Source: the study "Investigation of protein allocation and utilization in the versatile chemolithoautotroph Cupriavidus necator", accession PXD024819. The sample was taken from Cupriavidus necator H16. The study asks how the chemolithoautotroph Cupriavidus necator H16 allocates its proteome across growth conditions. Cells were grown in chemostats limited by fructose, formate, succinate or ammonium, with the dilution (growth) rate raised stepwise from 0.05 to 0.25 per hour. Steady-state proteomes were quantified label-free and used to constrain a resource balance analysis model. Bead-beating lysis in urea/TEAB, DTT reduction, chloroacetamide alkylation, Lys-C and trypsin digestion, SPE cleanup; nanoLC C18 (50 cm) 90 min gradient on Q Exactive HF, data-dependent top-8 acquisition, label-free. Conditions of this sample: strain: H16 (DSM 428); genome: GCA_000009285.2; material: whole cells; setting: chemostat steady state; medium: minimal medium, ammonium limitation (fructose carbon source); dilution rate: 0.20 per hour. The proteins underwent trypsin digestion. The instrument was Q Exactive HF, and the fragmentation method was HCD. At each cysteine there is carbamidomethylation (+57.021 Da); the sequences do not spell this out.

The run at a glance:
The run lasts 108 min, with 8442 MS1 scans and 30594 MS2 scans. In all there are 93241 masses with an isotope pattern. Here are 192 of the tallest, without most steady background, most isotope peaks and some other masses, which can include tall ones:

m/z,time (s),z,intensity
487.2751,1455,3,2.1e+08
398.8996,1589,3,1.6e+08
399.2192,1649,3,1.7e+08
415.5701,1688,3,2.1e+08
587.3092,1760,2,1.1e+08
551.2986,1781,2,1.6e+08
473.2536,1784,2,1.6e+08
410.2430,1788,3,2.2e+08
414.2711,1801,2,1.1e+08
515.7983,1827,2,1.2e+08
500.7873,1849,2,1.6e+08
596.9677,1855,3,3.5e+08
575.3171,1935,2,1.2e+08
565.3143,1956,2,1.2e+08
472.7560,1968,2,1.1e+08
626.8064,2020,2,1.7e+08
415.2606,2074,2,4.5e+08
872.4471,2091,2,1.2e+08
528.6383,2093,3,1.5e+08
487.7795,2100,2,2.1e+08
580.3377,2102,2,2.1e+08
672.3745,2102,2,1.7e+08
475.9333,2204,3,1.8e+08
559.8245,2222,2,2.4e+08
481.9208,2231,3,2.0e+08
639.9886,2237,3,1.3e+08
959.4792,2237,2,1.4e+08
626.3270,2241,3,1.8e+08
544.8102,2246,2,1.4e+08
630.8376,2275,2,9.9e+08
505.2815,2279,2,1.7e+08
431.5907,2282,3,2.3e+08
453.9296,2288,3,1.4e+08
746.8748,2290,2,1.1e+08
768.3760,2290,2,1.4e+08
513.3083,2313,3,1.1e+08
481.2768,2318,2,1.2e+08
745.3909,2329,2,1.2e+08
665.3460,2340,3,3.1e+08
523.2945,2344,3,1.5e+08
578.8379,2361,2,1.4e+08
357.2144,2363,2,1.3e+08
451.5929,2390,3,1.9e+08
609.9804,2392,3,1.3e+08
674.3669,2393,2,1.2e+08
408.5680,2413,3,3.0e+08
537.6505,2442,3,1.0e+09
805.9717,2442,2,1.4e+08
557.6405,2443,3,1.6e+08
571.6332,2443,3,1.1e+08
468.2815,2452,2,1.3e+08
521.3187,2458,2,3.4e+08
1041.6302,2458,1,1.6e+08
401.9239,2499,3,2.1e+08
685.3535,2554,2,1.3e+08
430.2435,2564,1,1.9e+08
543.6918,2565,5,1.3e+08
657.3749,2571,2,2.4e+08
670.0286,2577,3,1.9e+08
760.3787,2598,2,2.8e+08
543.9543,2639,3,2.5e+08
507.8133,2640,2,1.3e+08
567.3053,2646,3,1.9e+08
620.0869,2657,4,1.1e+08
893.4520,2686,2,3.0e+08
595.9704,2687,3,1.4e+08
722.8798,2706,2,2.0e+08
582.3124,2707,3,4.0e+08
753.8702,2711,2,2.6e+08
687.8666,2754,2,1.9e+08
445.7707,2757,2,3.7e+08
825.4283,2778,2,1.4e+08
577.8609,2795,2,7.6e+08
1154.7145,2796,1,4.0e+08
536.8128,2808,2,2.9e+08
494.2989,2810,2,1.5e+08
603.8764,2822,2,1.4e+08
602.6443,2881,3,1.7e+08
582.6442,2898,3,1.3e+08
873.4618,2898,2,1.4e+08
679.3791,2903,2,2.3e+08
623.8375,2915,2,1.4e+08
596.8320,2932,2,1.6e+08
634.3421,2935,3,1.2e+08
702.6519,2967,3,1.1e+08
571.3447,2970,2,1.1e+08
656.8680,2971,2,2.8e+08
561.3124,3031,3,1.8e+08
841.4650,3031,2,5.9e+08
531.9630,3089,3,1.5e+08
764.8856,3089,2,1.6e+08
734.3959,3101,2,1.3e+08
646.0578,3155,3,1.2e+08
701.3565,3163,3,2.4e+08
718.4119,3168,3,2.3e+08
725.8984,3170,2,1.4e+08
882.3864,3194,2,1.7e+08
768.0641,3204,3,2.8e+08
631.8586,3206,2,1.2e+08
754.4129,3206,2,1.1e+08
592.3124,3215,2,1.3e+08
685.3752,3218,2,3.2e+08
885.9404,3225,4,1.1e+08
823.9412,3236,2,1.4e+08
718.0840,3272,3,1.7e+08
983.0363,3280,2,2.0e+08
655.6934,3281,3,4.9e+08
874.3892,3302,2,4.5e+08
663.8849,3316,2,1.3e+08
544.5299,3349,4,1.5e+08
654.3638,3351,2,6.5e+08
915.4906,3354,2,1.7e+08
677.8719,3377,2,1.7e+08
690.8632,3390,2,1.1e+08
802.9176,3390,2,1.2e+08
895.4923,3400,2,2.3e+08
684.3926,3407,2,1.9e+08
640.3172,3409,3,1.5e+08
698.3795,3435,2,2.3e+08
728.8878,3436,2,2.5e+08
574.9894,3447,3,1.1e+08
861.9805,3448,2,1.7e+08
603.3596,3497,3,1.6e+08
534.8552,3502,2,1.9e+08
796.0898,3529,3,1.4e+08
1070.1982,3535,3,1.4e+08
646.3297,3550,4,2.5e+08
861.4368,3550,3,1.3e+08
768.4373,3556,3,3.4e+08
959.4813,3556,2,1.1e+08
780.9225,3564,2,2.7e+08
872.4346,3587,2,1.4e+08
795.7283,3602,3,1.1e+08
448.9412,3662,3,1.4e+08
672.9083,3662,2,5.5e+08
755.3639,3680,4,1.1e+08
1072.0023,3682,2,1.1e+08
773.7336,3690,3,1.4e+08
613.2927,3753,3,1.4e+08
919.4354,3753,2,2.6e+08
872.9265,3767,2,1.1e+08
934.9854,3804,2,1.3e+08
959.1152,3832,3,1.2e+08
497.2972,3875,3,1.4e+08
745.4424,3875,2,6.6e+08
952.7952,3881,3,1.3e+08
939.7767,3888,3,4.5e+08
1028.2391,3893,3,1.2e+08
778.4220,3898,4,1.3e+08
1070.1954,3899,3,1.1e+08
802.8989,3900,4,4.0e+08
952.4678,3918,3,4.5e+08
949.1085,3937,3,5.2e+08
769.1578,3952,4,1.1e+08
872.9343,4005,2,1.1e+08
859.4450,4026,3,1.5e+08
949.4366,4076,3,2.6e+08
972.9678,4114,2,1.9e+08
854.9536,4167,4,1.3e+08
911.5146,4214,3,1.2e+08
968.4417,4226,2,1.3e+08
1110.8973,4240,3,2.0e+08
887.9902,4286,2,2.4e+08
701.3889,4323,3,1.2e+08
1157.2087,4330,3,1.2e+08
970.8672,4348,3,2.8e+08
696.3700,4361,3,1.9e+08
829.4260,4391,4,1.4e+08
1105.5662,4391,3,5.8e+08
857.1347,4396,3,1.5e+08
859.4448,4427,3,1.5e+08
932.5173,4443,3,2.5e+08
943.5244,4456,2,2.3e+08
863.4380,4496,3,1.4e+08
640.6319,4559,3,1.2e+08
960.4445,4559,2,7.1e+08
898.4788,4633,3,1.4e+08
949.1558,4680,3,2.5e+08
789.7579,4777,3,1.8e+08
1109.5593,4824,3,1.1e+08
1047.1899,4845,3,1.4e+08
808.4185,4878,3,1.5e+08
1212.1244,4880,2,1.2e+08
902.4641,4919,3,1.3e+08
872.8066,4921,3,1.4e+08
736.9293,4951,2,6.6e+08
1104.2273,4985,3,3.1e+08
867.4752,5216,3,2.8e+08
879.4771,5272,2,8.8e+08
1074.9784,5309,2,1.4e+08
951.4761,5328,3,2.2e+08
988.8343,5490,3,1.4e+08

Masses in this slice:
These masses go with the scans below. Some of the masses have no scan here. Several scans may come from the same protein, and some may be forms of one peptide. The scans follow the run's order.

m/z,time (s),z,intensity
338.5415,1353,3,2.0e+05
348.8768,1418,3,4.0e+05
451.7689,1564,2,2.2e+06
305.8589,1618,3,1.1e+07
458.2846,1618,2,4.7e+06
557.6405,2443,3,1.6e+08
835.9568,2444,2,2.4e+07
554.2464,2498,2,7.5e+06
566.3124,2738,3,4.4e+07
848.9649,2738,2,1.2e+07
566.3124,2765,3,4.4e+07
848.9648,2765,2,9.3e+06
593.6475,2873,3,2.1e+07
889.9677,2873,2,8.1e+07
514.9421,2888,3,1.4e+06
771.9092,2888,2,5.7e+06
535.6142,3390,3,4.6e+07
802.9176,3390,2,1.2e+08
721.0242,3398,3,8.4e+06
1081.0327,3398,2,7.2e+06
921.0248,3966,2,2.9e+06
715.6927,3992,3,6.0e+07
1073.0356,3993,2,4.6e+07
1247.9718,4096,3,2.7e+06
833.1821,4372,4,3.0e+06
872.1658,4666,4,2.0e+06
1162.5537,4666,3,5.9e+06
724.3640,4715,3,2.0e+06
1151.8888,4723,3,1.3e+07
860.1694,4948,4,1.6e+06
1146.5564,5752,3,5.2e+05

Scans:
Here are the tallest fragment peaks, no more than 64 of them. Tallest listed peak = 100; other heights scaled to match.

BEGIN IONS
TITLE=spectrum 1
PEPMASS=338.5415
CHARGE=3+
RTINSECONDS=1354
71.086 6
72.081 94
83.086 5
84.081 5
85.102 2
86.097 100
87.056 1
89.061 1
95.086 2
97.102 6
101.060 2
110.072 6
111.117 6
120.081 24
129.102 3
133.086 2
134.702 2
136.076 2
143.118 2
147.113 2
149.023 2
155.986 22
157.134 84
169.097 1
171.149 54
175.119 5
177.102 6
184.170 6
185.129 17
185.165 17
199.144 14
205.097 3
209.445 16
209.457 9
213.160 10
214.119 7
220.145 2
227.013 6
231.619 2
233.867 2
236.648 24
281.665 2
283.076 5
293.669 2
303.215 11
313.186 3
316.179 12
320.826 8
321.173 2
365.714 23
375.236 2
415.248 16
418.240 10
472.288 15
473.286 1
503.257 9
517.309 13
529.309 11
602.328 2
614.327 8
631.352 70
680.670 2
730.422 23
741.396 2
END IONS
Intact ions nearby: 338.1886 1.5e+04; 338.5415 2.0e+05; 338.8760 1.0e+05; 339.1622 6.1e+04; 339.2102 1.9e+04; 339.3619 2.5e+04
Peptide matches:
1) ALVVNVDRK, 0.99
From: 30S ribosomal protein S1 (rpsA, Q0KDH6)
Labelled peaks:
imm(V)	72.08
imm(K-NH3)	84.08
imm(L/I)	86.10
imm(N)	87.06
y1-H2O	129.10
y1	147.11
a2	157.13
int VV-CO	171.15
b2	185.13
int LV-CO	185.17
int VV	199.14
int LV	213.16
int VN	214.12
y2	303.22
int VVN	313.19
y5 2+	316.18
y6 2+	365.71
y7 2+	415.25
y3	418.24
y4	517.31
y5-NH3	614.33
y5	631.35
y6	730.42

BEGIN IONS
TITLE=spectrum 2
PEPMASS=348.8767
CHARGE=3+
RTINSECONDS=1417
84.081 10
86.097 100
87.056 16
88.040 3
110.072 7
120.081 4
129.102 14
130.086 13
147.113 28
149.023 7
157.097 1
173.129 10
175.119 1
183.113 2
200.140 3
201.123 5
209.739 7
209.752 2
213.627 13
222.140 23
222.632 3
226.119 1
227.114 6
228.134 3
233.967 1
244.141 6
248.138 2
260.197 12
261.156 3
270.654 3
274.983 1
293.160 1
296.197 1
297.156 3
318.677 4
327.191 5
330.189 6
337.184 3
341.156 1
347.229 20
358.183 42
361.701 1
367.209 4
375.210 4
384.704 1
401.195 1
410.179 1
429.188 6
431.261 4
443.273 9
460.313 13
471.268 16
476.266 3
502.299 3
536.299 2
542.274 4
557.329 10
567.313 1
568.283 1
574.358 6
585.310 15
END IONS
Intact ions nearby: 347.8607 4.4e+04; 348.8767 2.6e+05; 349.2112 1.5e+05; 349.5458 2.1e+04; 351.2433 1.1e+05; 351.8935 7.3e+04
Peptide matches:
1) SRNINLSIK, 0.99
From: 30S ribosomal protein S1 (rpsA, Q0KDH6)
Labelled peaks:
imm(K-NH3)	84.08
imm(L/I)	86.10
imm(N)	87.06
y1-H2O	129.10
y1-NH3	130.09
y1	147.11
int LS-CO	173.13
int LS-H2O	183.11
int NI-CO	200.14
int LS	201.12
b2-NH3	227.11
int NI	228.13
b2	244.14
y2	260.20
b5 2+	293.16
a3	330.19
b3-NH3	341.16
y3	347.23
b3	358.18
b7-NH3 2+	384.70
a4	443.27
y4	460.31
b4	471.27
y5-NH3	557.33
b5-NH3	568.28
y5	574.36
b5	585.31

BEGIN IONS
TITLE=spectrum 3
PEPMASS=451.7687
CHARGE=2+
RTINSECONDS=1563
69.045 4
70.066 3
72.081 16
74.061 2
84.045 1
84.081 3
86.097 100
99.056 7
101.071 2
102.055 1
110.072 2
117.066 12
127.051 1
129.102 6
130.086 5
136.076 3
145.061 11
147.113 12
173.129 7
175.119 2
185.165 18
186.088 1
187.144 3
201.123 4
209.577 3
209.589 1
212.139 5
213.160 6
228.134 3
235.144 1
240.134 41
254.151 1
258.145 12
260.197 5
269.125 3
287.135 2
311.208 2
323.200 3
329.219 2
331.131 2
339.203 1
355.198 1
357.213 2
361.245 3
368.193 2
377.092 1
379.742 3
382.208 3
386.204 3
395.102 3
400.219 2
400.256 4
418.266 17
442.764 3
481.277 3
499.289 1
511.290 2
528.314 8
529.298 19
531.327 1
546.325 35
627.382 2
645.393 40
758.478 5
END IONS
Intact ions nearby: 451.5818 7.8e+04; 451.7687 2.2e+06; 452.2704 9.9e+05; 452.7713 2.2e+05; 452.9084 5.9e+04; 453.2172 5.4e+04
Peptide matches:
1) GSLVQGTIK, 0.99
From: 30S ribosomal protein S1 (rpsA, Q0KDH6)
Labelled peaks:
imm(V)	72.08
imm(T)	74.06
imm(Q-NH3)	84.05
imm(K-NH3)	84.08
imm(L/I)	86.10
imm(Q)	101.07
a2	117.07
b2-H2O	127.05
y1-H2O	129.10
y1-NH3	130.09
b2	145.06
y1	147.11
int LV-CO	185.17
int QG	186.09
y4-NH3 2+	201.12
int LV	213.16
int VQ	228.13
b3-H2O	240.13
b3	258.15
y2	260.20
int QGT-H2O	269.13
int QGT	287.14
y6 2+	323.20
a4	329.22
b4-H2O	339.20
b4	357.21
y3	361.25
y7 2+	379.74
int VQGT	386.20
int QGTI	400.22
y4-H2O	400.26
y4	418.27
parent-H2O 2+	442.76
y5-H2O	528.31
y5-NH3	529.30
y5	546.33
y6-H2O	627.38
y6	645.39
y7	758.48

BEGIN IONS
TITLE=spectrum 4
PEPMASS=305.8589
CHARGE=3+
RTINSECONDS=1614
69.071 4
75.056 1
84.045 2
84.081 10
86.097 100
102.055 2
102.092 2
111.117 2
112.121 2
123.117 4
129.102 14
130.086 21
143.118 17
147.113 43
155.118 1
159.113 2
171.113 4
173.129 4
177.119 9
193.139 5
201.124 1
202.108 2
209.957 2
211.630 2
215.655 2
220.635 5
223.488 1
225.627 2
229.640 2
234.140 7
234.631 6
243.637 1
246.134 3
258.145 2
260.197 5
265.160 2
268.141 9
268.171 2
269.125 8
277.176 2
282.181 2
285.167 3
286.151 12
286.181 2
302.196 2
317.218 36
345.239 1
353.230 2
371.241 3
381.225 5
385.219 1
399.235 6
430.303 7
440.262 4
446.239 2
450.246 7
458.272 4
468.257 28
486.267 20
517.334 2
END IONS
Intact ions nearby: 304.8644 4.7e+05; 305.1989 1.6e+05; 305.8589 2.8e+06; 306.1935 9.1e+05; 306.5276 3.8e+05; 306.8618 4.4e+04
Peptide matches:
1) ERISLGIK, 0.99
From: 30S ribosomal protein S1 (rpsA, Q0KDH6)
Labelled peaks:
imm(E-H2O)	84.05
imm(K-NH3)	84.08
imm(L/I)	86.10
a1	102.06
y1-H2O	129.10
y1-NH3	130.09
int LG-CO	143.12
y1	147.11
y3 2+	159.11
int LG	171.11
int IS-CO	173.13
int IS	201.12
y4 2+	215.66
b4-H2O 2+	234.63
b4 2+	243.64
int SLG	258.15
y2	260.20
b2-H2O	268.14
b2-NH3	269.13
b2	286.15
y3	317.22
a3	371.24
b3-H2O	381.23
b3	399.24
y4	430.30
a4	458.27
b4-H2O	468.26
b4	486.27
y5	517.33

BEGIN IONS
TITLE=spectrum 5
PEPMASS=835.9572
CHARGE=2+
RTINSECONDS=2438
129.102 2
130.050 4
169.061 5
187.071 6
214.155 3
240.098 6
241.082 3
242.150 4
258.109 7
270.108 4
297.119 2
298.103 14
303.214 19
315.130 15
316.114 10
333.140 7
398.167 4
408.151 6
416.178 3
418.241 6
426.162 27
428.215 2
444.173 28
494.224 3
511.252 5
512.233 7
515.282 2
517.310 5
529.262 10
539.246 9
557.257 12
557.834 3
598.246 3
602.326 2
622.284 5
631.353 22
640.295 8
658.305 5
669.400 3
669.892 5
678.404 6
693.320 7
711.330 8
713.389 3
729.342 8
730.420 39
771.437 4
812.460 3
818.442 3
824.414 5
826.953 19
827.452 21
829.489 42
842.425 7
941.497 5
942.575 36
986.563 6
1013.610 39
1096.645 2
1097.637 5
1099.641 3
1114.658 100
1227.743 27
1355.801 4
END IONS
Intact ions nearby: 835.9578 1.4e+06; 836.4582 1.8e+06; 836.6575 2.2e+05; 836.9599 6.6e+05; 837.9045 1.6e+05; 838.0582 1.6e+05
Against scan 1, the neutral mass is about 657.30 Da heavier. The peaks in common include that scan's y2, y3, y4, y5 and y6. Shifted by that mass: scan 1's b2 to 842.43 (b8 here).
Peptide matches:
1) EGEQITALVVNVDRK, 0.99
From: 30S ribosomal protein S1 (rpsA, Q0KDH6)
Labelled peaks:
y1-H2O	129.10
b2-H2O	169.06
b2	187.07
int QI-CO	214.16
int EQ-H2O	240.10
int QI	242.15
int EQ	258.11
int GEQ-H2O	297.12
b3-H2O	298.10
y2	303.21
int GEQ	315.13
b3	316.11
a4	416.18
y3	418.24
b4-H2O	426.16
int GEQI	428.22
b4	444.17
y4	517.31
a5	529.26
b5-H2O	539.25
b5	557.26
y10 2+	557.83
y5	631.35
b6-H2O	640.30
b6	658.31
y12-H2O 2+	669.40
y12-NH3 2+	669.89
y12 2+	678.40
b7-H2O	711.33
y6-NH3	713.39
b7	729.34
y6	730.42
y14 2+	771.44
y7-NH3	812.46
b8-H2O	824.41
parent-H2O 2+	826.95
parent-NH3 2+	827.45
y7	829.49
b8	842.43
b9	941.50
y8	942.58
y9	1013.61
y10-H2O	1096.65
y10-NH3	1097.64
y10	1114.66
y11	1227.74
y12	1355.80

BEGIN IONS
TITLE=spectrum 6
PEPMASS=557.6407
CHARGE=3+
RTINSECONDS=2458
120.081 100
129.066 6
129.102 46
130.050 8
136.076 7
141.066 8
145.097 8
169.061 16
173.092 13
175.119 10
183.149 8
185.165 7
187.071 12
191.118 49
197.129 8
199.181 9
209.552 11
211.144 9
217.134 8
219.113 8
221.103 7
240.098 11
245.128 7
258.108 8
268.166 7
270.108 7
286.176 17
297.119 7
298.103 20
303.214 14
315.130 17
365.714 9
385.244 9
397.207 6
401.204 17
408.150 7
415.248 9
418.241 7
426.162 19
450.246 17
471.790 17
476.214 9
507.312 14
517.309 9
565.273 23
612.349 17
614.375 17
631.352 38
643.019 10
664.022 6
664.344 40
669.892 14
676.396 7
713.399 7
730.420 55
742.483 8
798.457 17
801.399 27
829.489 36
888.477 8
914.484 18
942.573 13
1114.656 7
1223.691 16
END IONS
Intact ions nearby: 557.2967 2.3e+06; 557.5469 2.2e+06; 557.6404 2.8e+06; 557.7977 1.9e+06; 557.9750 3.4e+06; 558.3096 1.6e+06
The same neutral mass as scan 5, at another charge and at about the same time. Recurring here: that scan's y2, y3, y4, y5, y6, y7, y8 and y10.
Peptide matches:
1) EGEQITALVVNVDRK, 0.99
From: 30S ribosomal protein S1 (rpsA, Q0KDH6)
Labelled peaks:
y1-H2O	129.10
b2-H2O	169.06
b2	187.07
int ITA-H2O	268.17
int ITA	286.18
int GEQ-H2O	297.12
b3-H2O	298.10
y2	303.21
int GEQ	315.13
y6 2+	365.71
int TALV	385.24
y7 2+	415.25
y3	418.24
b4-H2O	426.16
y8 2+	471.79
y9 2+	507.31
y4	517.31
y11 2+	614.38
y5	631.35
y12-NH3 2+	669.89
y6-NH3	713.40
y6	730.42
y7	829.49
y8	942.57
y10	1114.66
Probably co-isolated: AFQM[+15.9949]HPFKPLVLHVDFQR [z=4] - y1 175.12, b2 219.11, y3 450.25, y4 565.27, y5 664.34, y6 801.40, y7 914.48, y10 1223.69

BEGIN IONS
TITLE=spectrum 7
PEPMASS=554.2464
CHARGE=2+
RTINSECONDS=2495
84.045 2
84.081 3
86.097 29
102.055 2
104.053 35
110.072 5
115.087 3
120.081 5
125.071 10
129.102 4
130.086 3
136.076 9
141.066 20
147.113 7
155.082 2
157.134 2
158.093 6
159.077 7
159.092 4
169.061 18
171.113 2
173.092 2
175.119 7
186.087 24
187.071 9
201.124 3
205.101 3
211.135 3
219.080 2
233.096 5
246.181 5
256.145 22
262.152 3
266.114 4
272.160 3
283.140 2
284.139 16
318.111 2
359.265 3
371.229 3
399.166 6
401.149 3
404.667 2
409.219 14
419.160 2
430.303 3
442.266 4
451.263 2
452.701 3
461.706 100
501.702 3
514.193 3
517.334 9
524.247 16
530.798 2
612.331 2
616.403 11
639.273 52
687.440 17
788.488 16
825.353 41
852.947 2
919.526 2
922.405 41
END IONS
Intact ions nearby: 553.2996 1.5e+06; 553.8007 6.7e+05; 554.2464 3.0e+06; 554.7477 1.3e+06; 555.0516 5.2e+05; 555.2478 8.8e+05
Peptide matches:
1) ANPWDDFSR, 0.99
From: 30S ribosomal protein S1 (rpsA, Q0KDH6)
Labelled peaks:
imm(F)	120.08
a2	158.09
imm(W)	159.09
b2-NH3	169.06
y1	175.12
b2	186.09
int PW-CO	256.15
y2	262.15
b3-NH3	266.11
b3	283.14
int PW	284.14
int PWD	399.17
y6-NH3 2+	404.67
y3	409.22
y7-H2O 2+	452.70
y7 2+	461.71
int PWDD	514.19
y4	524.25
y5	639.27
y6	825.35
y7	922.41

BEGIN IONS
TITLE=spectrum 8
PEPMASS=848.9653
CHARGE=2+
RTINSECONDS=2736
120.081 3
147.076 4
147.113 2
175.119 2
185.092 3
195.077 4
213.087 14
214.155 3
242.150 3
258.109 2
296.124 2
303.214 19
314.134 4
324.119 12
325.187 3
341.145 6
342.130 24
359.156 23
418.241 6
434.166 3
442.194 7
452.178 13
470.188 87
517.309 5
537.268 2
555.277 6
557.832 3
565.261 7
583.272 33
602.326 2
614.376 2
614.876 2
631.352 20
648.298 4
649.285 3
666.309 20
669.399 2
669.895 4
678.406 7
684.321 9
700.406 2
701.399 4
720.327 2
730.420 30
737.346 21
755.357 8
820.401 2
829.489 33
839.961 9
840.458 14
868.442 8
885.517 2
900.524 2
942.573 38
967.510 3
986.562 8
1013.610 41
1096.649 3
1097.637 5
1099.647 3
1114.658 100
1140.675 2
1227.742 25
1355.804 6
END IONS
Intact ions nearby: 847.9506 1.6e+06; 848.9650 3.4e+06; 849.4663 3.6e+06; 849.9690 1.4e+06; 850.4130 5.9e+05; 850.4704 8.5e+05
Against scan 6, the neutral mass is about 26.02 Da heavier. Shared peaks include that scan's y3, y4, y5, y6, y7, y8, y10 and y11 2+. Shifted by that mass: that scan's b2 to 213.09.
Peptide matches:
1) [+26.0157]-EGEQITALVVNVDRK, 0.85
From: 30S ribosomal protein S1 (rpsA, Q0KDH6)
Labelled peaks:
y1	147.11
a2	185.09
b2-H2O	195.08
b2	213.09
int QI-CO	214.16
int QI	242.15
int EQ	258.11
y2	303.21
a3	314.13
b3-H2O	324.12
b3	342.13
y3	418.24
a4	442.19
b4-H2O	452.18
b4	470.19
y4	517.31
a5	555.28
y10 2+	557.83
b5-H2O	565.26
b5	583.27
y11 2+	614.38
y11 2+ M+1	614.88
y5	631.35
b6-H2O	666.31
y12-H2O 2+	669.40
y12-NH3 2+	669.90
y12 2+	678.41
b6	684.32
y6	730.42
b7-H2O	737.35
b7	755.36
y7	829.49
parent-H2O 2+	839.96
parent-NH3 2+	840.46
b8	868.44
y8	942.57
b9	967.51
y9	1013.61
y10-H2O	1096.65
y10-NH3	1097.64
y10	1114.66
y11	1227.74
y12	1355.80

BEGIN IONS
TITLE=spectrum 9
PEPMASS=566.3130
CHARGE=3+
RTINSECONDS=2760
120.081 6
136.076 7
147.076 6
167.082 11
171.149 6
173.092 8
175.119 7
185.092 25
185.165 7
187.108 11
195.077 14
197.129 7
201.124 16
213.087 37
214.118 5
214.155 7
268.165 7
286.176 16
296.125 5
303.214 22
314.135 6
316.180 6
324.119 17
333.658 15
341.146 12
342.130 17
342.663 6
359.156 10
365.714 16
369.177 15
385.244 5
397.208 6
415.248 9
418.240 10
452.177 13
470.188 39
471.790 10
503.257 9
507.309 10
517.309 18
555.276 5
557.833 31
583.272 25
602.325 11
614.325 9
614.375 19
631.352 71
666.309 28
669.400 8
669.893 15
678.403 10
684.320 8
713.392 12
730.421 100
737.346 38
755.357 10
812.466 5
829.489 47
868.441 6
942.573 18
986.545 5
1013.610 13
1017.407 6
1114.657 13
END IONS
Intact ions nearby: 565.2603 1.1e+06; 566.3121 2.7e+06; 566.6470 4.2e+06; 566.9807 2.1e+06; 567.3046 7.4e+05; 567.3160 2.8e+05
Same neutral mass as scan 8, in a different charge state and at about the same time. Shared peaks include that scan's y6, y7, y8, y9, y10, y10 2+, y11 2+ and y12 2+.
Peptide matches:
1) [+26.0157]-EGEQITALVVNVDRK, 0.90
From: 30S ribosomal protein S1 (rpsA, Q0KDH6)
Labelled peaks:
int TA	173.09
a2	185.09
b2-H2O	195.08
b2	213.09
int VN	214.12
int ITA-H2O	268.17
int ITA	286.18
y2	303.21
a3	314.14
y5 2+	316.18
b3-H2O	324.12
b3	342.13
y6 2+	365.71
int TALV	385.24
y7 2+	415.25
y3	418.24
b4-H2O	452.18
b4	470.19
y8 2+	471.79
y9 2+	507.31
y4	517.31
a5	555.28
y10 2+	557.83
b5	583.27
y5-NH3	614.33
y11 2+	614.38
y5	631.35
b6-H2O	666.31
y12-H2O 2+	669.40
y12-NH3 2+	669.89
y12 2+	678.40
b6	684.32
y6-NH3	713.39
y6	730.42
b7-H2O	737.35
b7	755.36
y7-NH3	812.47
y7	829.49
b8	868.44
y8	942.57
y9	1013.61
y10	1114.66

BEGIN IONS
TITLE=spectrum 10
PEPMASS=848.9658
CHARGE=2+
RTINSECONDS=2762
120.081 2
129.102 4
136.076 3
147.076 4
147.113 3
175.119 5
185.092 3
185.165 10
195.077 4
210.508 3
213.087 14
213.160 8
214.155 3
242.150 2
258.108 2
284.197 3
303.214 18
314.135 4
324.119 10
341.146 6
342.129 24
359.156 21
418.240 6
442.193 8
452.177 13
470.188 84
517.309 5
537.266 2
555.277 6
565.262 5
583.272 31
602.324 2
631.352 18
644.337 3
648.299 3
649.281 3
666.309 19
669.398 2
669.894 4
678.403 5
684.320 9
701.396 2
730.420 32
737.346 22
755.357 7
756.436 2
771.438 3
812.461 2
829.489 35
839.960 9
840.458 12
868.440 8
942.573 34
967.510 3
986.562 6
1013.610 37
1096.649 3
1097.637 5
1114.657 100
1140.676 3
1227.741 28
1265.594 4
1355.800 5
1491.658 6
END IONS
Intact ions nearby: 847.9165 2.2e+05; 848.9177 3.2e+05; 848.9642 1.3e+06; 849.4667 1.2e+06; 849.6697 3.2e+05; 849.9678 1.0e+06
Same neutral mass as scan 9, at another charge and at about the same time. Shared peaks include scan 9's y4, y5, y6, y7, y8, y9, y10 and y12 2+.
Peptide matches:
1) [+26.0157]-EGEQITALVVNVDRK, 0.90
From: 30S ribosomal protein S1 (rpsA, Q0KDH6)
Labelled peaks:
y1-H2O	129.10
y1	147.11
a2	185.09
int LV-CO	185.17
b2-H2O	195.08
b2	213.09
int LV	213.16
int QI-CO	214.16
int QI	242.15
int EQ	258.11
int ALV	284.20
y2	303.21
a3	314.14
b3-H2O	324.12
b3	342.13
y3	418.24
a4	442.19
b4-H2O	452.18
b4	470.19
y4	517.31
a5	555.28
b5-H2O	565.26
b5	583.27
y5	631.35
b6-H2O	666.31
y12-H2O 2+	669.40
y12-NH3 2+	669.89
y12 2+	678.40
b6	684.32
y6	730.42
b7-H2O	737.35
b7	755.36
y14 2+	771.44
y7-NH3	812.46
y7	829.49
parent-H2O 2+	839.96
parent-NH3 2+	840.46
b8	868.44
y8	942.57
b9	967.51
y9	1013.61
y10-H2O	1096.65
y10-NH3	1097.64
y10	1114.66
y11	1227.74
y12	1355.80

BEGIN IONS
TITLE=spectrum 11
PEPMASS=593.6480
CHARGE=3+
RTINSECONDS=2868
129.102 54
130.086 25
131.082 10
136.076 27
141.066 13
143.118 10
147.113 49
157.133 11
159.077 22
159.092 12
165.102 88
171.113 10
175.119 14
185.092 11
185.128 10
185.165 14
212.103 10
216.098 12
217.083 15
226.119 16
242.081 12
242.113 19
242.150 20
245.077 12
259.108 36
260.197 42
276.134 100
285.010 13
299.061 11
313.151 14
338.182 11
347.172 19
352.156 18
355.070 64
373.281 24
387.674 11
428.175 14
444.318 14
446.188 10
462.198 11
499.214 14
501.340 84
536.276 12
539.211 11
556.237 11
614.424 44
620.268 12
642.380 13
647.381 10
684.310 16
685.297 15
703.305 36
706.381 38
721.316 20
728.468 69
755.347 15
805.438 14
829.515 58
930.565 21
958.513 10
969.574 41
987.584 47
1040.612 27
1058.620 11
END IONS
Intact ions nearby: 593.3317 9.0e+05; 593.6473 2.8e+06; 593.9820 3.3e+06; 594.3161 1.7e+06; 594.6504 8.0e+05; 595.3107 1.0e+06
Peptide matches:
1) FQADTGTAGTTNLGALLK, 0.99
From: 30S ribosomal protein S1 (rpsA, Q0KDH6)
Labelled peaks:
y1-H2O	129.10
y1-NH3	130.09
int TG-CO	131.08
int TG-H2O	141.07
int LG-CO	143.12
y1	147.11
int AL-CO	157.13
int TG	159.08
int LG	171.11
int AL	185.13
int TN	216.10
int DT	217.08
int LGA	242.15
b2-NH3	259.11
y2	260.20
b2	276.13
b3	347.17
y3	373.28
y4	444.32
b4	462.20
y5	501.34
y6	614.42
b6	620.27
b7-H2O	703.31
b7	721.32
y7	728.47
y8	829.52
y9	930.57
y10-H2O	969.57
y10	987.58
y11-H2O	1040.61
y11	1058.62

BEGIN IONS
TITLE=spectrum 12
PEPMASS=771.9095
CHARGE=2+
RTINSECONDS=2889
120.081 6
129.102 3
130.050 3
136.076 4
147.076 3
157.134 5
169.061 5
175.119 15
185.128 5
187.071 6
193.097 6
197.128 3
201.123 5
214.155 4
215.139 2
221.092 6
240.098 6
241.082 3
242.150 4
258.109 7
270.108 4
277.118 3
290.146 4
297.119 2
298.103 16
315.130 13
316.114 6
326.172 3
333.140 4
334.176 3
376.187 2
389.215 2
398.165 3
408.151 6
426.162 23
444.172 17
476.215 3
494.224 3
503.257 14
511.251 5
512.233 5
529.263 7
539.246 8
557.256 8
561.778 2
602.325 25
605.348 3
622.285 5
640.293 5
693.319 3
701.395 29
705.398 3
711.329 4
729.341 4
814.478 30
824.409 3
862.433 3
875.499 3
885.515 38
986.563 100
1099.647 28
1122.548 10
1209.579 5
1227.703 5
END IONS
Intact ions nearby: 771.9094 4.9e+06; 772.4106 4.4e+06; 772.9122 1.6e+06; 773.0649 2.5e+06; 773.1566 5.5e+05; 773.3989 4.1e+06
Compared with scan 5, this peptide measures about 128.10 Da lighter. Recurring here: that scan's b2, b3, b4, b5 and b7. Moved by the same mass: scan 5's y2 to 175.12 (y1 here), y3 to 290.15 (y2 here), y4 to 389.22 (y3 here), y5 to 503.26 (y4 here), y6 to 602.33 (y5 here).
Peptide matches:
1) EGEQITALVVNVDR, 0.99
From: 30S ribosomal protein S1 (rpsA, Q0KDH6)
Labelled peaks:
int AL-CO	157.13
b2-H2O	169.06
y1	175.12
int AL	185.13
b2	187.07
int IT-H2O	197.13
int QI-CO	214.16
int IT	215.14
int EQ-H2O	240.10
int QI	242.15
int EQ	258.11
y2	290.15
int GEQ-H2O	297.12
b3-H2O	298.10
int GEQ	315.13
b3	316.11
y3	389.22
b4-H2O	426.16
b4	444.17
y4	503.26
a5	529.26
b5-H2O	539.25
b5	557.26
y5	602.33
y11-H2O 2+	605.35
b6-H2O	640.29
y6	701.40
b7-H2O	711.33
b7	729.34
y7	814.48
b8-H2O	824.41
y8	885.52
y9	986.56
y10	1099.65
y11	1227.70

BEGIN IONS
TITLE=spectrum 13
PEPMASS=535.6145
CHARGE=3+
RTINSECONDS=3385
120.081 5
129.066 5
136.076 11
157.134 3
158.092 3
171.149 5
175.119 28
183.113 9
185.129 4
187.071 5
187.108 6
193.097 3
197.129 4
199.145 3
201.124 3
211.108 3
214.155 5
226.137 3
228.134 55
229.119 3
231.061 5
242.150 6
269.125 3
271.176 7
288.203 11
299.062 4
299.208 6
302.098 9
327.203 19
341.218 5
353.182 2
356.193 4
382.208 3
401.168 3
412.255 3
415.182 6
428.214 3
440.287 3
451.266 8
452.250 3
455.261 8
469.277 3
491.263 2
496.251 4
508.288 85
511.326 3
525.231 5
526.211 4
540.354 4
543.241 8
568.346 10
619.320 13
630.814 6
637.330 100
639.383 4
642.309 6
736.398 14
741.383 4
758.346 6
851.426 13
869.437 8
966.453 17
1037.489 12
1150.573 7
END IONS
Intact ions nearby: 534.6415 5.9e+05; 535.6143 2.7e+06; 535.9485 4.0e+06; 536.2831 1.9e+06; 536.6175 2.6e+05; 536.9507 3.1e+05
Peptide matches:
1) GAVVQLADDVEGYLR, 0.99
From: 30S ribosomal protein S1 (rpsA, Q0KDH6)
Labelled peaks:
b2	129.07
imm(Y)	136.08
int LA-CO	157.13
y1-NH3	158.09
int VV-CO	171.15
y1	175.12
int LA	185.13
int AD	187.07
int VV	199.15
int VE-CO	201.12
int VE-H2O	211.11
int QL-CO	214.16
y3 2+	226.14
b3	228.13
int VE	229.12
int DD	231.06
int QL	242.15
y2-NH3	271.18
y2	288.20
a4	299.21
int ADD	302.10
b4	327.20
int VQL	341.22
int ADDV	401.17
int VQLA	412.26
int LADD	415.18
int QLAD	428.21
int VVQL	440.29
y3	451.27
b5	455.26
y4-NH3	491.26
y4	508.29
a6	540.35
b6	568.35
y5-H2O	619.32
y11-H2O 2+	630.81
y5	637.33
b7	639.38
y6	736.40
y7	851.43
b9	869.44
y8	966.45
y9	1037.49
y10	1150.57

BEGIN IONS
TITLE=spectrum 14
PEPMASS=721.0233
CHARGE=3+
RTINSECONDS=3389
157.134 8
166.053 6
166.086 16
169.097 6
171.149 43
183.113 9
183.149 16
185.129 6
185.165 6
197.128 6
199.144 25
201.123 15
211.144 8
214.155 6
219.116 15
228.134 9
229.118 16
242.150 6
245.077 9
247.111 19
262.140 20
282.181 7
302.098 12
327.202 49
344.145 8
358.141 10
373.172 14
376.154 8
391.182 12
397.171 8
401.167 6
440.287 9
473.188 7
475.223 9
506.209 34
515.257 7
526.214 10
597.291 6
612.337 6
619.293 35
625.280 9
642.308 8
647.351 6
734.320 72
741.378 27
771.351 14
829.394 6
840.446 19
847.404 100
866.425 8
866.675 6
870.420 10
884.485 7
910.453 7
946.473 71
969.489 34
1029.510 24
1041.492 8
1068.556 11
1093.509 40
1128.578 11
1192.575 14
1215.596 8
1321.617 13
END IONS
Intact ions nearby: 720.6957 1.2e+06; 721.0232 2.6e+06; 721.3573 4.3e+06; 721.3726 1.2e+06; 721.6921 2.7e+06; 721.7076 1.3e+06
Peptide matches:
1) VVQLGDEVEVM[+15.9949]VLDIDEDK, 0.99
From: 30S ribosomal protein S1 (rpsA, Q0KDH6)
Labelled peaks:
a2	171.15
b2	199.14
int EV-CO	201.12
int QL-CO	214.16
int VM[+15.9949]-CO	219.12
int VQ	228.13
int EV	229.12
int QL	242.15
int DE	245.08
int VM[+15.9949]	247.11
y2	262.14
int GDE	302.10
b3	327.20
int DEV	344.15
int EVM[+15.9949]-H2O	358.14
y3-H2O	373.17
int EVM[+15.9949]	376.15
y3	391.18
int GDEV	401.17
b4	440.29
int DEVE	473.19
int VEVM[+15.9949]	475.22
y4	506.21
b6	612.34
y5	619.29
y6	734.32
b7	741.38
y7-H2O	829.39
b8	840.45
y7	847.40
y8	946.47
b9	969.49
y9-CH4SO	1029.51
b10	1068.56
y9	1093.51
y10-CH4SO	1128.58
y10	1192.58
b11	1215.60
y11	1321.62

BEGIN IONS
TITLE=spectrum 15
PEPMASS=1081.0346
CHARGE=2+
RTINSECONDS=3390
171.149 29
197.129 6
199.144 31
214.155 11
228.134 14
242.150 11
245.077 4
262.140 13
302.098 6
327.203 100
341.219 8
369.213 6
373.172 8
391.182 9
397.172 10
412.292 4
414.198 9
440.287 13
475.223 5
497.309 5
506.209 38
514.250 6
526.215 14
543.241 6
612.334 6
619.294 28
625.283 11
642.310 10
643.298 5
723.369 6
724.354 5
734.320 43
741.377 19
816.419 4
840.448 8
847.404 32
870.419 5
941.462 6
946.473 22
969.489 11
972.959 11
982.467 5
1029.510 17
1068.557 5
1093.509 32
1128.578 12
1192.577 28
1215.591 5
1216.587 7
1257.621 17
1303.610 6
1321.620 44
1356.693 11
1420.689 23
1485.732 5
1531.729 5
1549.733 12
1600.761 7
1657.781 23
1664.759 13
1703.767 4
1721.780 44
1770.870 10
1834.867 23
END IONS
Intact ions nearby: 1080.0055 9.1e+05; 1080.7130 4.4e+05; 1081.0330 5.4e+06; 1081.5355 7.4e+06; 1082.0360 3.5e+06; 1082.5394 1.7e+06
Same neutral mass as scan 14, at another charge and at about the same time. The peaks in common include that scan's y4, y5, y6, y7, y8, y9, y10 and y11.
Peptide matches:
1) VVQLGDEVEVM[+15.9949]VLDIDEDK, 0.99
From: 30S ribosomal protein S1 (rpsA, Q0KDH6)
Labelled peaks:
a2	171.15
b2	199.14
int QL-CO	214.16
int VQ	228.13
int QL	242.15
int DE	245.08
y2	262.14
int GDE	302.10
b3	327.20
int VQL	341.22
y3-H2O	373.17
y3	391.18
a4	412.29
int QLGD	414.20
b4	440.29
int VEVM[+15.9949]	475.22
b5	497.31
y4	506.21
b6	612.33
y5	619.29
b7-H2O	723.37
b7-NH3	724.35
y6	734.32
b7	741.38
b8	840.45
y7	847.40
y8	946.47
b9	969.49
y17-H2O 2+	972.96
y9-CH4SO	1029.51
b10	1068.56
y9	1093.51
y10-CH4SO	1128.58
y10	1192.58
b11	1215.59
b11 M+1	1216.59
y11-CH4SO	1257.62
y11-H2O	1303.61
y11	1321.62
y12-CH4SO	1356.69
y12	1420.69
y13-CH4SO	1485.73
y13-H2O	1531.73
y13	1549.73
y14-CH4SO	1600.76
y15-CH4SO	1657.78
y14	1664.76
y15-H2O	1703.77
y15	1721.78
b16	1770.87
y16	1834.87

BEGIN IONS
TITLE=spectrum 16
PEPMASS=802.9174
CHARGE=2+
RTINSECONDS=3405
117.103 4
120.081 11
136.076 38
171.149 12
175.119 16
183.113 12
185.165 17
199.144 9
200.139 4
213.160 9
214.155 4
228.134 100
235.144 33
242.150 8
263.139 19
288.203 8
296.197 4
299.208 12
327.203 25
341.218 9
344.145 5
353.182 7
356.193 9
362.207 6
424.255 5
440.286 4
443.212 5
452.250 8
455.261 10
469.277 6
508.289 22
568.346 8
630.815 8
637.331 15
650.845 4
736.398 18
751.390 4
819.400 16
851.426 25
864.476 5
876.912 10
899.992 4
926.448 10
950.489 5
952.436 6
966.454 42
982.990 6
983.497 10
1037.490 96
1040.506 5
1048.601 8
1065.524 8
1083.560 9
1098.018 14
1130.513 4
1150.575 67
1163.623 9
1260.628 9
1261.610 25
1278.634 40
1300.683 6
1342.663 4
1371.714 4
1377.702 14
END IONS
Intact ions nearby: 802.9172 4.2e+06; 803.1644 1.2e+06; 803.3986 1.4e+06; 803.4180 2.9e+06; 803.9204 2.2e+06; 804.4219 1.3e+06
The same neutral mass as scan 13, in a different charge state and at about the same time. The peaks in common include that scan's y2, y4, y5, y6, y7, y8, y9 and y10.
Peptide matches:
1) GAVVQLADDVEGYLR, 0.99
From: 30S ribosomal protein S1 (rpsA, Q0KDH6)
Labelled peaks:
imm(Y)	136.08
int VV-CO	171.15
y1	175.12
int VV	199.14
a3	200.14
int QL-CO	214.16
b3	228.13
int QL	242.15
y2	288.20
a4	299.21
b4	327.20
int VQL	341.22
int DVE	344.15
int VVQL	440.29
b5	455.26
y4	508.29
b6	568.35
y11-H2O 2+	630.82
y5	637.33
y6	736.40
y7	851.43
b10-H2O	950.49
y8	966.45
y9	1037.49
y10	1150.58
y11-H2O	1260.63
y11-NH3	1261.61
y11	1278.63
y12	1377.70

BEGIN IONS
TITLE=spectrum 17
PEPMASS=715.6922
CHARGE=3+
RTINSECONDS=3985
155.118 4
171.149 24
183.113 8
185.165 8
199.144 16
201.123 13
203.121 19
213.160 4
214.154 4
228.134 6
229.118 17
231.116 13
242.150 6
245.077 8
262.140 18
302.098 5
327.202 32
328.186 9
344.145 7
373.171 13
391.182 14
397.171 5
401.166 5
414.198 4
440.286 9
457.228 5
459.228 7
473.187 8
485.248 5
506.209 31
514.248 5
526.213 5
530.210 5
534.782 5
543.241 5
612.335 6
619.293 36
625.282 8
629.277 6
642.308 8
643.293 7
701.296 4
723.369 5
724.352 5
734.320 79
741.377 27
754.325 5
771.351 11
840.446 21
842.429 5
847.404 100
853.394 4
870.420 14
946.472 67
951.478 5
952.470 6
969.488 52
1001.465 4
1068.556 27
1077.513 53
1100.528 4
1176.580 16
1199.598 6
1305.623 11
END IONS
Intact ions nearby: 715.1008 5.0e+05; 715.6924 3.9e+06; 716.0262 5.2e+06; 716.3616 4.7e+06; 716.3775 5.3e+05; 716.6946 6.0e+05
Against scan 14, this peptide measures about 15.99 Da lighter. Shared peaks include that scan's b10, y2, y3, y4, y5, y6, y7 and y8. Shifted by that mass: scan 14's b11 to 1199.60, y9 to 1077.51, y10 to 1176.58, y11 to 1305.62.
Peptide matches:
1) VVQLGDEVEVMVLDIDEDK, 0.99
From: 30S ribosomal protein S1 (rpsA, Q0KDH6)
Labelled peaks:
a2	171.15
int VL-CO	185.17
b2	199.14
int EV-CO	201.12
int VM-CO	203.12
int VL	213.16
int QL-CO	214.15
int VQ	228.13
int EV	229.12
int VM	231.12
int QL	242.15
int DE	245.08
y2	262.14
int GDE	302.10
b3	327.20
int VEV	328.19
int DEV	344.15
y3-H2O	373.17
y3	391.18
int GDEV	401.17
int QLGD	414.20
b4	440.29
int EVEV	457.23
int VEVM	459.23
int DEVE	473.19
y4	506.21
b6	612.34
y5	619.29
b7-H2O	723.37
b7-NH3	724.35
y6	734.32
b7	741.38
b8	840.45
y7	847.40
y15 2+	853.39
y8	946.47
b9-H2O	951.48
b9-NH3	952.47
b9	969.49
b10	1068.56
y9	1077.51
y10	1176.58
b11	1199.60
y11	1305.62

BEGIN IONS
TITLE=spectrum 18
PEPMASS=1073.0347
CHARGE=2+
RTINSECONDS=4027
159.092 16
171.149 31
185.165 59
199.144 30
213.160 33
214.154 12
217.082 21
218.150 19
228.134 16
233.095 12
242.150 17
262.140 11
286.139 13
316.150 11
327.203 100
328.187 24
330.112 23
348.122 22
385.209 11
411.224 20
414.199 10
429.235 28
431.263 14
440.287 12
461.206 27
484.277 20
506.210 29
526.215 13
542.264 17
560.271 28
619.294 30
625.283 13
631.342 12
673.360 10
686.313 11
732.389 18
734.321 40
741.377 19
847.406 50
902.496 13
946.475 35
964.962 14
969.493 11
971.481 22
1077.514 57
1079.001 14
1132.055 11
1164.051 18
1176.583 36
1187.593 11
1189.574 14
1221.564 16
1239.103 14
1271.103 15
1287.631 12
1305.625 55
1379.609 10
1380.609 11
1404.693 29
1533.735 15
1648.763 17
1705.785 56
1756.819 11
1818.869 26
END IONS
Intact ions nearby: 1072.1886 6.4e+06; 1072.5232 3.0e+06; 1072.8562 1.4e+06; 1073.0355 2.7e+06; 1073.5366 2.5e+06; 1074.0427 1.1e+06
Same neutral mass as scan 17, at another charge. Recurring here: scan 17's y4, y5, y6, y7, y8, y9, y10 and y11.
Peptide matches:
1) VVQLGDEVEVMVLDIDEDK, 0.99
From: 30S ribosomal protein S1 (rpsA, Q0KDH6)
Labelled peaks:
a2	171.15
int VL-CO	185.17
b2	199.14
int VL	213.16
int QL-CO	214.15
int VQ	228.13
int QL	242.15
y2	262.14
int LGD	286.14
b3	327.20
int VEV	328.19
int QLGD	414.20
b4	440.29
y4	506.21
y5	619.29
y6	734.32
b7	741.38
y7	847.41
y8	946.48
y17-H2O 2+	964.96
b9	969.49
y9	1077.51
y10	1176.58
y11	1305.63
y12	1404.69
y13	1533.74
y14	1648.76
y15	1705.79
y16	1818.87

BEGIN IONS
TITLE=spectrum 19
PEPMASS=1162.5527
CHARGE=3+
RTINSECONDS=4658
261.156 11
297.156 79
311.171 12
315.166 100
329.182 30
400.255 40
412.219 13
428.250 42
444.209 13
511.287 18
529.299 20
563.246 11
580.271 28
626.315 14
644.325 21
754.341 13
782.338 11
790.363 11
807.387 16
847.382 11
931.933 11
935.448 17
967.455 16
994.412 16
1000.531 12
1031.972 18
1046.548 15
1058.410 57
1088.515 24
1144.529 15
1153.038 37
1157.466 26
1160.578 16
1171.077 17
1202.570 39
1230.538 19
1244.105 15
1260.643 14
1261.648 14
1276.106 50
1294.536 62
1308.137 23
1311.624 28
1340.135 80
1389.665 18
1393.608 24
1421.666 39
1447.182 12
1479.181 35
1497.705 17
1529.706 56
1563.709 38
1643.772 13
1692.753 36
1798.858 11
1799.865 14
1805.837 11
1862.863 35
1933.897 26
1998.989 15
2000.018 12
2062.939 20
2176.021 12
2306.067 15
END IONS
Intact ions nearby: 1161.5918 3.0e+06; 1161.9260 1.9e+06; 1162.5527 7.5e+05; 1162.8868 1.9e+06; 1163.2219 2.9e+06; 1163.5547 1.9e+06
Peptide matches:
1) VTNLTDYGAFVEIEAGIEGLVHVSEM[+15.9949]DW[+31.9898]TNK, 0.85
From: 30S ribosomal protein S1 (rpsA, Q0KDH6)
Labelled peaks:
y2	261.16
b3-H2O	297.16
int TNL-H2O	311.17
b3	315.17
int TNL	329.18
a4	400.26
b4	428.25
int NLTD	444.21
b5-H2O	511.29
b5	529.30
y4-NH3	563.25
y4	580.27
b6-H2O	626.32
b6	644.33
b7-NH3	790.36
b7	807.39
b8-NH3	847.38
y16 2+	931.93
b9	935.45
y17 2+	967.46
y8-CH4SO	994.41
y18 2+	1031.97
y8	1058.41
y19 2+	1088.52
y20-NH3 2+	1144.53
y20 2+	1153.04
y21 2+	1202.57
y10-CH4SO	1230.54
y22-CH4SO 2+	1244.11
y22 2+	1276.11
y10	1294.54
y24-CH4SO 2+	1308.14
y23 2+	1311.62
y24 2+	1340.14
y25-CH4SO 2+	1389.67
y11	1393.61
y25 2+	1421.67
y26-CH4SO 2+	1447.18
y26 2+	1479.18
y27-CH4SO 2+	1497.71
y27 2+	1529.71
y13	1563.71
y14	1692.75
y16-CH4SO	1798.86
y16-CH4SO M+1	1799.87
y15	1805.84
y16	1862.86
y17	1933.90
y18	2062.94
y19	2176.02

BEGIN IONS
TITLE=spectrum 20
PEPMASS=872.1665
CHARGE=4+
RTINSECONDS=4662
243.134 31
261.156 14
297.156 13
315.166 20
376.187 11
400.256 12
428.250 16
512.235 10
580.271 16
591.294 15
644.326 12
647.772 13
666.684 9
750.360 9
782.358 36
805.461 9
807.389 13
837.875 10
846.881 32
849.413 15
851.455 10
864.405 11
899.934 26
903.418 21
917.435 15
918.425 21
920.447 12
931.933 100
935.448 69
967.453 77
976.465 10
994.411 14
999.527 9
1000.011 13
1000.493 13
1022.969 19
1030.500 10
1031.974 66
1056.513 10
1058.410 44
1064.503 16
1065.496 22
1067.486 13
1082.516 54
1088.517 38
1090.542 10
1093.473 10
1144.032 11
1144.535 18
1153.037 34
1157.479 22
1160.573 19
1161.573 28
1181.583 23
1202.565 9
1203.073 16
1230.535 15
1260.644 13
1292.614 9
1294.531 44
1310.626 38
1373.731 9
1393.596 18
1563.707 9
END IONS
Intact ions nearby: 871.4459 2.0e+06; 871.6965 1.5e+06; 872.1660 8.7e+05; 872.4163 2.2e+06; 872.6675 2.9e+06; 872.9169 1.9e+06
Same neutral mass as scan 19, in a different charge state and at about the same time. The peaks in common include that scan's y11, y13, y16 2+, y17 2+, y18 2+, y19 2+, y20 2+ and y21 2+.
Peptide matches:
1) VTNLTDYGAFVEIEAGIEGLVHVSEM[+15.9949]DW[+31.9898]TNK, 0.85
From: 30S ribosomal protein S1 (rpsA, Q0KDH6)
Labelled peaks:
int EI	243.13
y2	261.16
b3-H2O	297.16
b3	315.17
int FVE	376.19
a4	400.26
b4	428.25
y4	580.27
b6	644.33
y10 2+	647.77
y13-CH4SO 2+	750.36
y13 2+	782.36
b7	807.39
y14-H2O 2+	837.88
y14 2+	846.88
b8	864.41
y16-CH4SO 2+	899.93
y15 2+	903.42
b9-H2O	917.44
b9-NH3	918.43
y16 2+	931.93
b9	935.45
y17 2+	967.45
y8-CH4SO	994.41
y18-H2O 2+	1022.97
y18 2+	1031.97
y19-CH4SO 2+	1056.51
y8	1058.41
b10-H2O	1064.50
b10-NH3	1065.50
b10	1082.52
y19 2+	1088.52
y9-CH4SO	1093.47
y20-H2O 2+	1144.03
y20-H2O 2+ M+1	1144.54
y20 2+	1153.04
y9	1157.48
b11	1181.58
y21 2+	1202.57
y21 2+ M+1	1203.07
y10-CH4SO	1230.54
b12-H2O	1292.61
y10	1294.53
b12	1310.63
y11	1393.60
y13	1563.71

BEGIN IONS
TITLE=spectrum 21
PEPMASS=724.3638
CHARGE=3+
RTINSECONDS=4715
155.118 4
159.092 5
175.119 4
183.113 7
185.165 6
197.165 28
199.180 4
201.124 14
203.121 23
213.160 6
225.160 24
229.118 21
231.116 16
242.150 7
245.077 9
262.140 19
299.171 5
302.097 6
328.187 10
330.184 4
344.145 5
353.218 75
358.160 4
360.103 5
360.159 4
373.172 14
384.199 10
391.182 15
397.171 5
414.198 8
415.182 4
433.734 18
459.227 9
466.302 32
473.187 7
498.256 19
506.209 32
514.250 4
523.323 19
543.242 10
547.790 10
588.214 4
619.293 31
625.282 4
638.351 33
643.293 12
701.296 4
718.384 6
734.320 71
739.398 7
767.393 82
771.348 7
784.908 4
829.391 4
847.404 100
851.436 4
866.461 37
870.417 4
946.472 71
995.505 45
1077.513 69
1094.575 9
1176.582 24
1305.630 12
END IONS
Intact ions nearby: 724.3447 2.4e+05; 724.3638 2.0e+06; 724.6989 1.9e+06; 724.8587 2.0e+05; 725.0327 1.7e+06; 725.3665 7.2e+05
Relative to scan 18, this peptide measures about 26.01 Da heavier. The peaks in common include scan 18's y4, y5, y6, y7, y8, y9, y10 and y11. Moved by the same mass: scan 18's b2 to 225.16, b3 to 353.22, b4 to 466.30, b7 to 767.39, b9 to 995.51.
Peptide matches:
1) [+26.0157]-VVQLGDEVEVMVLDIDEDK, 0.85
From: 30S ribosomal protein S1 (rpsA, Q0KDH6)
Labelled peaks:
int VL-CO	185.17
a2	197.17
int EV-CO	201.12
int VM-CO	203.12
int VL	213.16
b2	225.16
int EV	229.12
int VM	231.12
int QL	242.15
int DE	245.08
y2	262.14
int QLG	299.17
int GDE	302.10
int VEV	328.19
int VMV	330.18
int DEV	344.15
b3	353.22
int EVE	358.16
int DED	360.10
int EVM	360.16
y3-H2O	373.17
y3	391.18
int QLGD	414.20
int LGDE	415.18
int VEVM	459.23
b4	466.30
int DEVE	473.19
y4	506.21
b5	523.32
y5	619.29
b6	638.35
y6	734.32
a7	739.40
b7	767.39
y7-H2O	829.39
y7	847.40
b8	866.46
y8	946.47
b9	995.51
y9	1077.51
b10	1094.58
y10	1176.58
y11	1305.63

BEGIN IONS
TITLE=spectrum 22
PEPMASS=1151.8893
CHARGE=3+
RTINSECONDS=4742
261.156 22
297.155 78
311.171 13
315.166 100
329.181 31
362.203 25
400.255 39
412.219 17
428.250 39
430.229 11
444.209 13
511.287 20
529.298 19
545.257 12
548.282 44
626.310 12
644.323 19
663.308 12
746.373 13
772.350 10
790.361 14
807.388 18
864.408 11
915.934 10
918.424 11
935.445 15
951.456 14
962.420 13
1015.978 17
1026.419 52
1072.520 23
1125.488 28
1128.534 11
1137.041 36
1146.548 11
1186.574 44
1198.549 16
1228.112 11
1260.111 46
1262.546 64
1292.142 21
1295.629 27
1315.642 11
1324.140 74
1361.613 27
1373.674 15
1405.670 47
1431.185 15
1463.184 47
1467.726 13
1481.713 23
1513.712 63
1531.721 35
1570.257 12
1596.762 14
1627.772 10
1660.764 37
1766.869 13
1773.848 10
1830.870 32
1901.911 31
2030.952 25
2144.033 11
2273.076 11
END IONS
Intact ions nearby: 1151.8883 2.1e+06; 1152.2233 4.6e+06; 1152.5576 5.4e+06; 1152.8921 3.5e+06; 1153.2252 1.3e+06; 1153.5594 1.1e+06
Against scan 19, the neutral mass is about 31.99 Da lighter. The peaks in common include that scan's b3, b4, b5, b6, b7, b9 and y2. Moved by the same mass: that scan's y4 to 548.28, y8 to 1026.42, y10 to 1262.55, y11 to 1361.61, y13 to 1531.72.
Peptide matches:
1) VTNLTDYGAFVEIEAGIEGLVHVSEM[+15.9949]DWTNK, 0.99
From: 30S ribosomal protein S1 (rpsA, Q0KDH6)
Labelled peaks:
y2	261.16
b3-H2O	297.16
int TNL-H2O	311.17
b3	315.17
int TNL	329.18
y3	362.20
a4	400.26
b4	428.25
int TNLT	430.23
int NLTD	444.21
b5-H2O	511.29
b5	529.30
y4	548.28
b6-H2O	626.31
b6	644.32
y5	663.31
b7-NH3	790.36
b7	807.39
b8	864.41
y16 2+	915.93
b9-NH3	918.42
b9	935.45
y17 2+	951.46
y8-CH4SO	962.42
y18 2+	1015.98
y8	1026.42
y19 2+	1072.52
y9	1125.49
y20-NH3 2+	1128.53
y20 2+	1137.04
y21 2+	1186.57
y10-CH4SO	1198.55
y22-CH4SO 2+	1228.11
y22 2+	1260.11
y10	1262.55
y24-CH4SO 2+	1292.14
y23 2+	1295.63
y24 2+	1324.14
y11	1361.61
y25-CH4SO 2+	1373.67
y25 2+	1405.67
y26-CH4SO 2+	1431.19
y26 2+	1463.18
y13-CH4SO	1467.73
y27-CH4SO 2+	1481.71
y27 2+	1513.71
y13	1531.72
y28 2+	1570.26
y14-CH4SO	1596.76
y14	1660.76
y16-CH4SO	1766.87
y15	1773.85
y16	1830.87
y17	1901.91
y18	2030.95
y19	2144.03
y20	2273.08

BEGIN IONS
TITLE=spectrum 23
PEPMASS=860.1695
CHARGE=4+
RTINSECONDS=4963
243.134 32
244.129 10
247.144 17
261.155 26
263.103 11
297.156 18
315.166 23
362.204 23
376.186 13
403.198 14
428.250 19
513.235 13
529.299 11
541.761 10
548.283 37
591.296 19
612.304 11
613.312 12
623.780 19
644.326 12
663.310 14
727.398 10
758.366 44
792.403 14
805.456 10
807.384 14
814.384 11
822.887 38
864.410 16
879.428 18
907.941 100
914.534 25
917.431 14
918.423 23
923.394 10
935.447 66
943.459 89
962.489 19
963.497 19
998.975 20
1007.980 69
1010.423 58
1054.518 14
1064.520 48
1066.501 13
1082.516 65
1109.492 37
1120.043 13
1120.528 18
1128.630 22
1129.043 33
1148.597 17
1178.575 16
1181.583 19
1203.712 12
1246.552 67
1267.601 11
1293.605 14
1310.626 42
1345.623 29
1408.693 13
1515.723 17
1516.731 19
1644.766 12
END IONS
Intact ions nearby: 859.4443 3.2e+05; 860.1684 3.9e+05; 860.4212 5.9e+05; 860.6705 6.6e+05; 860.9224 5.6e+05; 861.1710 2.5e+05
Against scan 22, the neutral mass is about 16.00 Da lighter. The peaks in common include that scan's b6, b7, b8, b9, y2, y3, y4 and y5. Moved by the same mass: that scan's y8 to 1010.42, y9 to 1109.49, y10 to 1246.55, y11 to 1345.62, y13 to 1515.72.
Peptide matches:
1) VTNLTDYGAFVEIEAGIEGLVHVSEMDWTNK, 0.99
From: 30S ribosomal protein S1 (rpsA, Q0KDH6)
Labelled peaks:
int EI	243.13
y2-NH3	244.13
int FV	247.14
y2	261.16
b3-H2O	297.16
b3	315.17
y3	362.20
int FVE	376.19
b4	428.25
b5	529.30
y4	548.28
y10 2+	623.78
b6	644.33
y5	663.31
y13 2+	758.37
b7	807.38
y14 2+	822.89
b8	864.41
y15 2+	879.43
y16 2+	907.94
b9-H2O	917.43
b9-NH3	918.42
y7	923.39
b9	935.45
y17 2+	943.46
y18-H2O 2+	998.98
y18 2+	1007.98
y8	1010.42
a10	1054.52
y19 2+	1064.52
b10	1082.52
y9	1109.49
y20-H2O 2+	1120.04
y20-NH3 2+	1120.53
y20 2+	1129.04
y21 2+	1178.58
b11	1181.58
y10	1246.55
b12-NH3	1293.61
b12	1310.63
y11	1345.62
y13	1515.72
y13 M+1	1516.73
y14	1644.77

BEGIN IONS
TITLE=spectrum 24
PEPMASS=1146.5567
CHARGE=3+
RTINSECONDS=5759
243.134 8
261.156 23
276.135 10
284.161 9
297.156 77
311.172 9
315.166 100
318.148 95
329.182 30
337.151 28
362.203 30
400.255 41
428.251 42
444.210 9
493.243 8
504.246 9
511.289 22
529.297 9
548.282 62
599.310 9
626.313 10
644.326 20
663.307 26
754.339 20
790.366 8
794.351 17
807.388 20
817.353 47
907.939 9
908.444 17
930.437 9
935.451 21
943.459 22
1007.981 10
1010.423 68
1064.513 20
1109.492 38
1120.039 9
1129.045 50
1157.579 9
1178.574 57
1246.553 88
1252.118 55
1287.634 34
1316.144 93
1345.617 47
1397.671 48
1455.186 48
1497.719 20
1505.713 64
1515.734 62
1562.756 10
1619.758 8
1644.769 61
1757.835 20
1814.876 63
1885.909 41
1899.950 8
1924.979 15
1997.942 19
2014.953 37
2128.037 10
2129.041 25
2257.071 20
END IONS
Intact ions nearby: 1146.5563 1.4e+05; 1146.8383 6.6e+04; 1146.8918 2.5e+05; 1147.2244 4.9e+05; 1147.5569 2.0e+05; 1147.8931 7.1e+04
Same neutral mass as scan 23, in a different charge state, but 13 min later. The peaks in common include scan 23's y13, y14, y16 2+, y17 2+, y18 2+, y19 2+, y20 2+ and y21 2+.
Peptide matches:
1) VTNLTDYGAFVEIEAGIEGLVHVSEMDWTNK, 0.99
From: 30S ribosomal protein S1 (rpsA, Q0KDH6)
Labelled peaks:
int EI	243.13
y2	261.16
int GAF	276.14
b3-H2O	297.16
int TNL-H2O	311.17
b3	315.17
int TNL	329.18
y3	362.20
a4	400.26
b4	428.25
int NLTD	444.21
b5-H2O	511.29
b5	529.30
y4	548.28
b6-H2O	626.31
b6	644.33
y5	663.31
b7-NH3	790.37
y6	794.35
b7	807.39
y16 2+	907.94
y16 2+ M+1	908.44
b9	935.45
y17 2+	943.46
y18 2+	1007.98
y8	1010.42
y19 2+	1064.51
y9	1109.49
y20-H2O 2+	1120.04
y20 2+	1129.05
y21 2+	1178.57
y10	1246.55
y22 2+	1252.12
y23 2+	1287.63
y24 2+	1316.14
y11	1345.62
y25 2+	1397.67
y26 2+	1455.19
y13-H2O	1497.72
y27 2+	1505.71
y13	1515.73
y14	1644.77
y16	1814.88
y17	1885.91
y18-NH3	1997.94
y18	2014.95
y19	2128.04
y19 M+1	2129.04
y20	2257.07

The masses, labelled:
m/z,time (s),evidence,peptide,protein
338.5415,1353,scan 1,ALVVNVDRK,rpsA
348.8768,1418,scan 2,SRNINLSIK,rpsA
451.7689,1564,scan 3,GSLVQGTIK,rpsA
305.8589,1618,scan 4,ERISLGIK,rpsA
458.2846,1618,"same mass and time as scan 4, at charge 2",ERISLGIK,rpsA
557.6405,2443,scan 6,EGEQITALVVNVDRK,rpsA
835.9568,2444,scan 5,EGEQITALVVNVDRK,rpsA
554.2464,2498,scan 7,ANPWDDFSR,rpsA
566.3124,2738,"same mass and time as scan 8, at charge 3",[+26.0157]-EGEQITALVVNVDRK,rpsA
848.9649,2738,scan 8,[+26.0157]-EGEQITALVVNVDRK,rpsA
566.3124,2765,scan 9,[+26.0157]-EGEQITALVVNVDRK,rpsA
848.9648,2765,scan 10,[+26.0157]-EGEQITALVVNVDRK,rpsA
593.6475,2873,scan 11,FQADTGTAGTTNLGALLK,rpsA
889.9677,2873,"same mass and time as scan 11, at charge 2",FQADTGTAGTTNLGALLK,rpsA
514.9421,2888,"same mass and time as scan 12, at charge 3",EGEQITALVVNVDR,rpsA
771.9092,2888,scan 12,EGEQITALVVNVDR,rpsA
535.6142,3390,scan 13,GAVVQLADDVEGYLR,rpsA
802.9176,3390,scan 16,GAVVQLADDVEGYLR,rpsA
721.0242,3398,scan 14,VVQLGDEVEVM[+15.9949]VLDIDEDK,rpsA
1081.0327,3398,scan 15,VVQLGDEVEVM[+15.9949]VLDIDEDK,rpsA
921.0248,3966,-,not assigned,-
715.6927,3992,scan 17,VVQLGDEVEVMVLDIDEDK,rpsA
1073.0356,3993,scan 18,VVQLGDEVEVMVLDIDEDK,rpsA
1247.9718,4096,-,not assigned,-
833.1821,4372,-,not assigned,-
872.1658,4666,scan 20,VTNLTDYGAFVEIEAGIEGLVHVSEM[+15.9949]DW[+31.9898]TNK,rpsA
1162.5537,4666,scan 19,VTNLTDYGAFVEIEAGIEGLVHVSEM[+15.9949]DW[+31.9898]TNK,rpsA
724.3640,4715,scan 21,[+26.0157]-VVQLGDEVEVMVLDIDEDK,rpsA
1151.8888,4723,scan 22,VTNLTDYGAFVEIEAGIEGLVHVSEM[+15.9949]DWTNK,rpsA
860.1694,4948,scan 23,VTNLTDYGAFVEIEAGIEGLVHVSEMDWTNK,rpsA
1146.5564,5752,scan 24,VTNLTDYGAFVEIEAGIEGLVHVSEMDWTNK,rpsA

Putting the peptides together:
- Scans 1, 2, 3, 4, 5, 6, 7, 8, 9, 10, 11, 12, 13, 14, 15, 16, 17, 18, 19, 20, 21, 22, 23 and 24: 11 peptides of 30S ribosomal protein S1 (rpsA, Q0KDH6). These scans cover residues 289-319, 326-344, 356-364, 432-439, 456-464, 470-484, 502-525 and 539-556 of its 564 residues.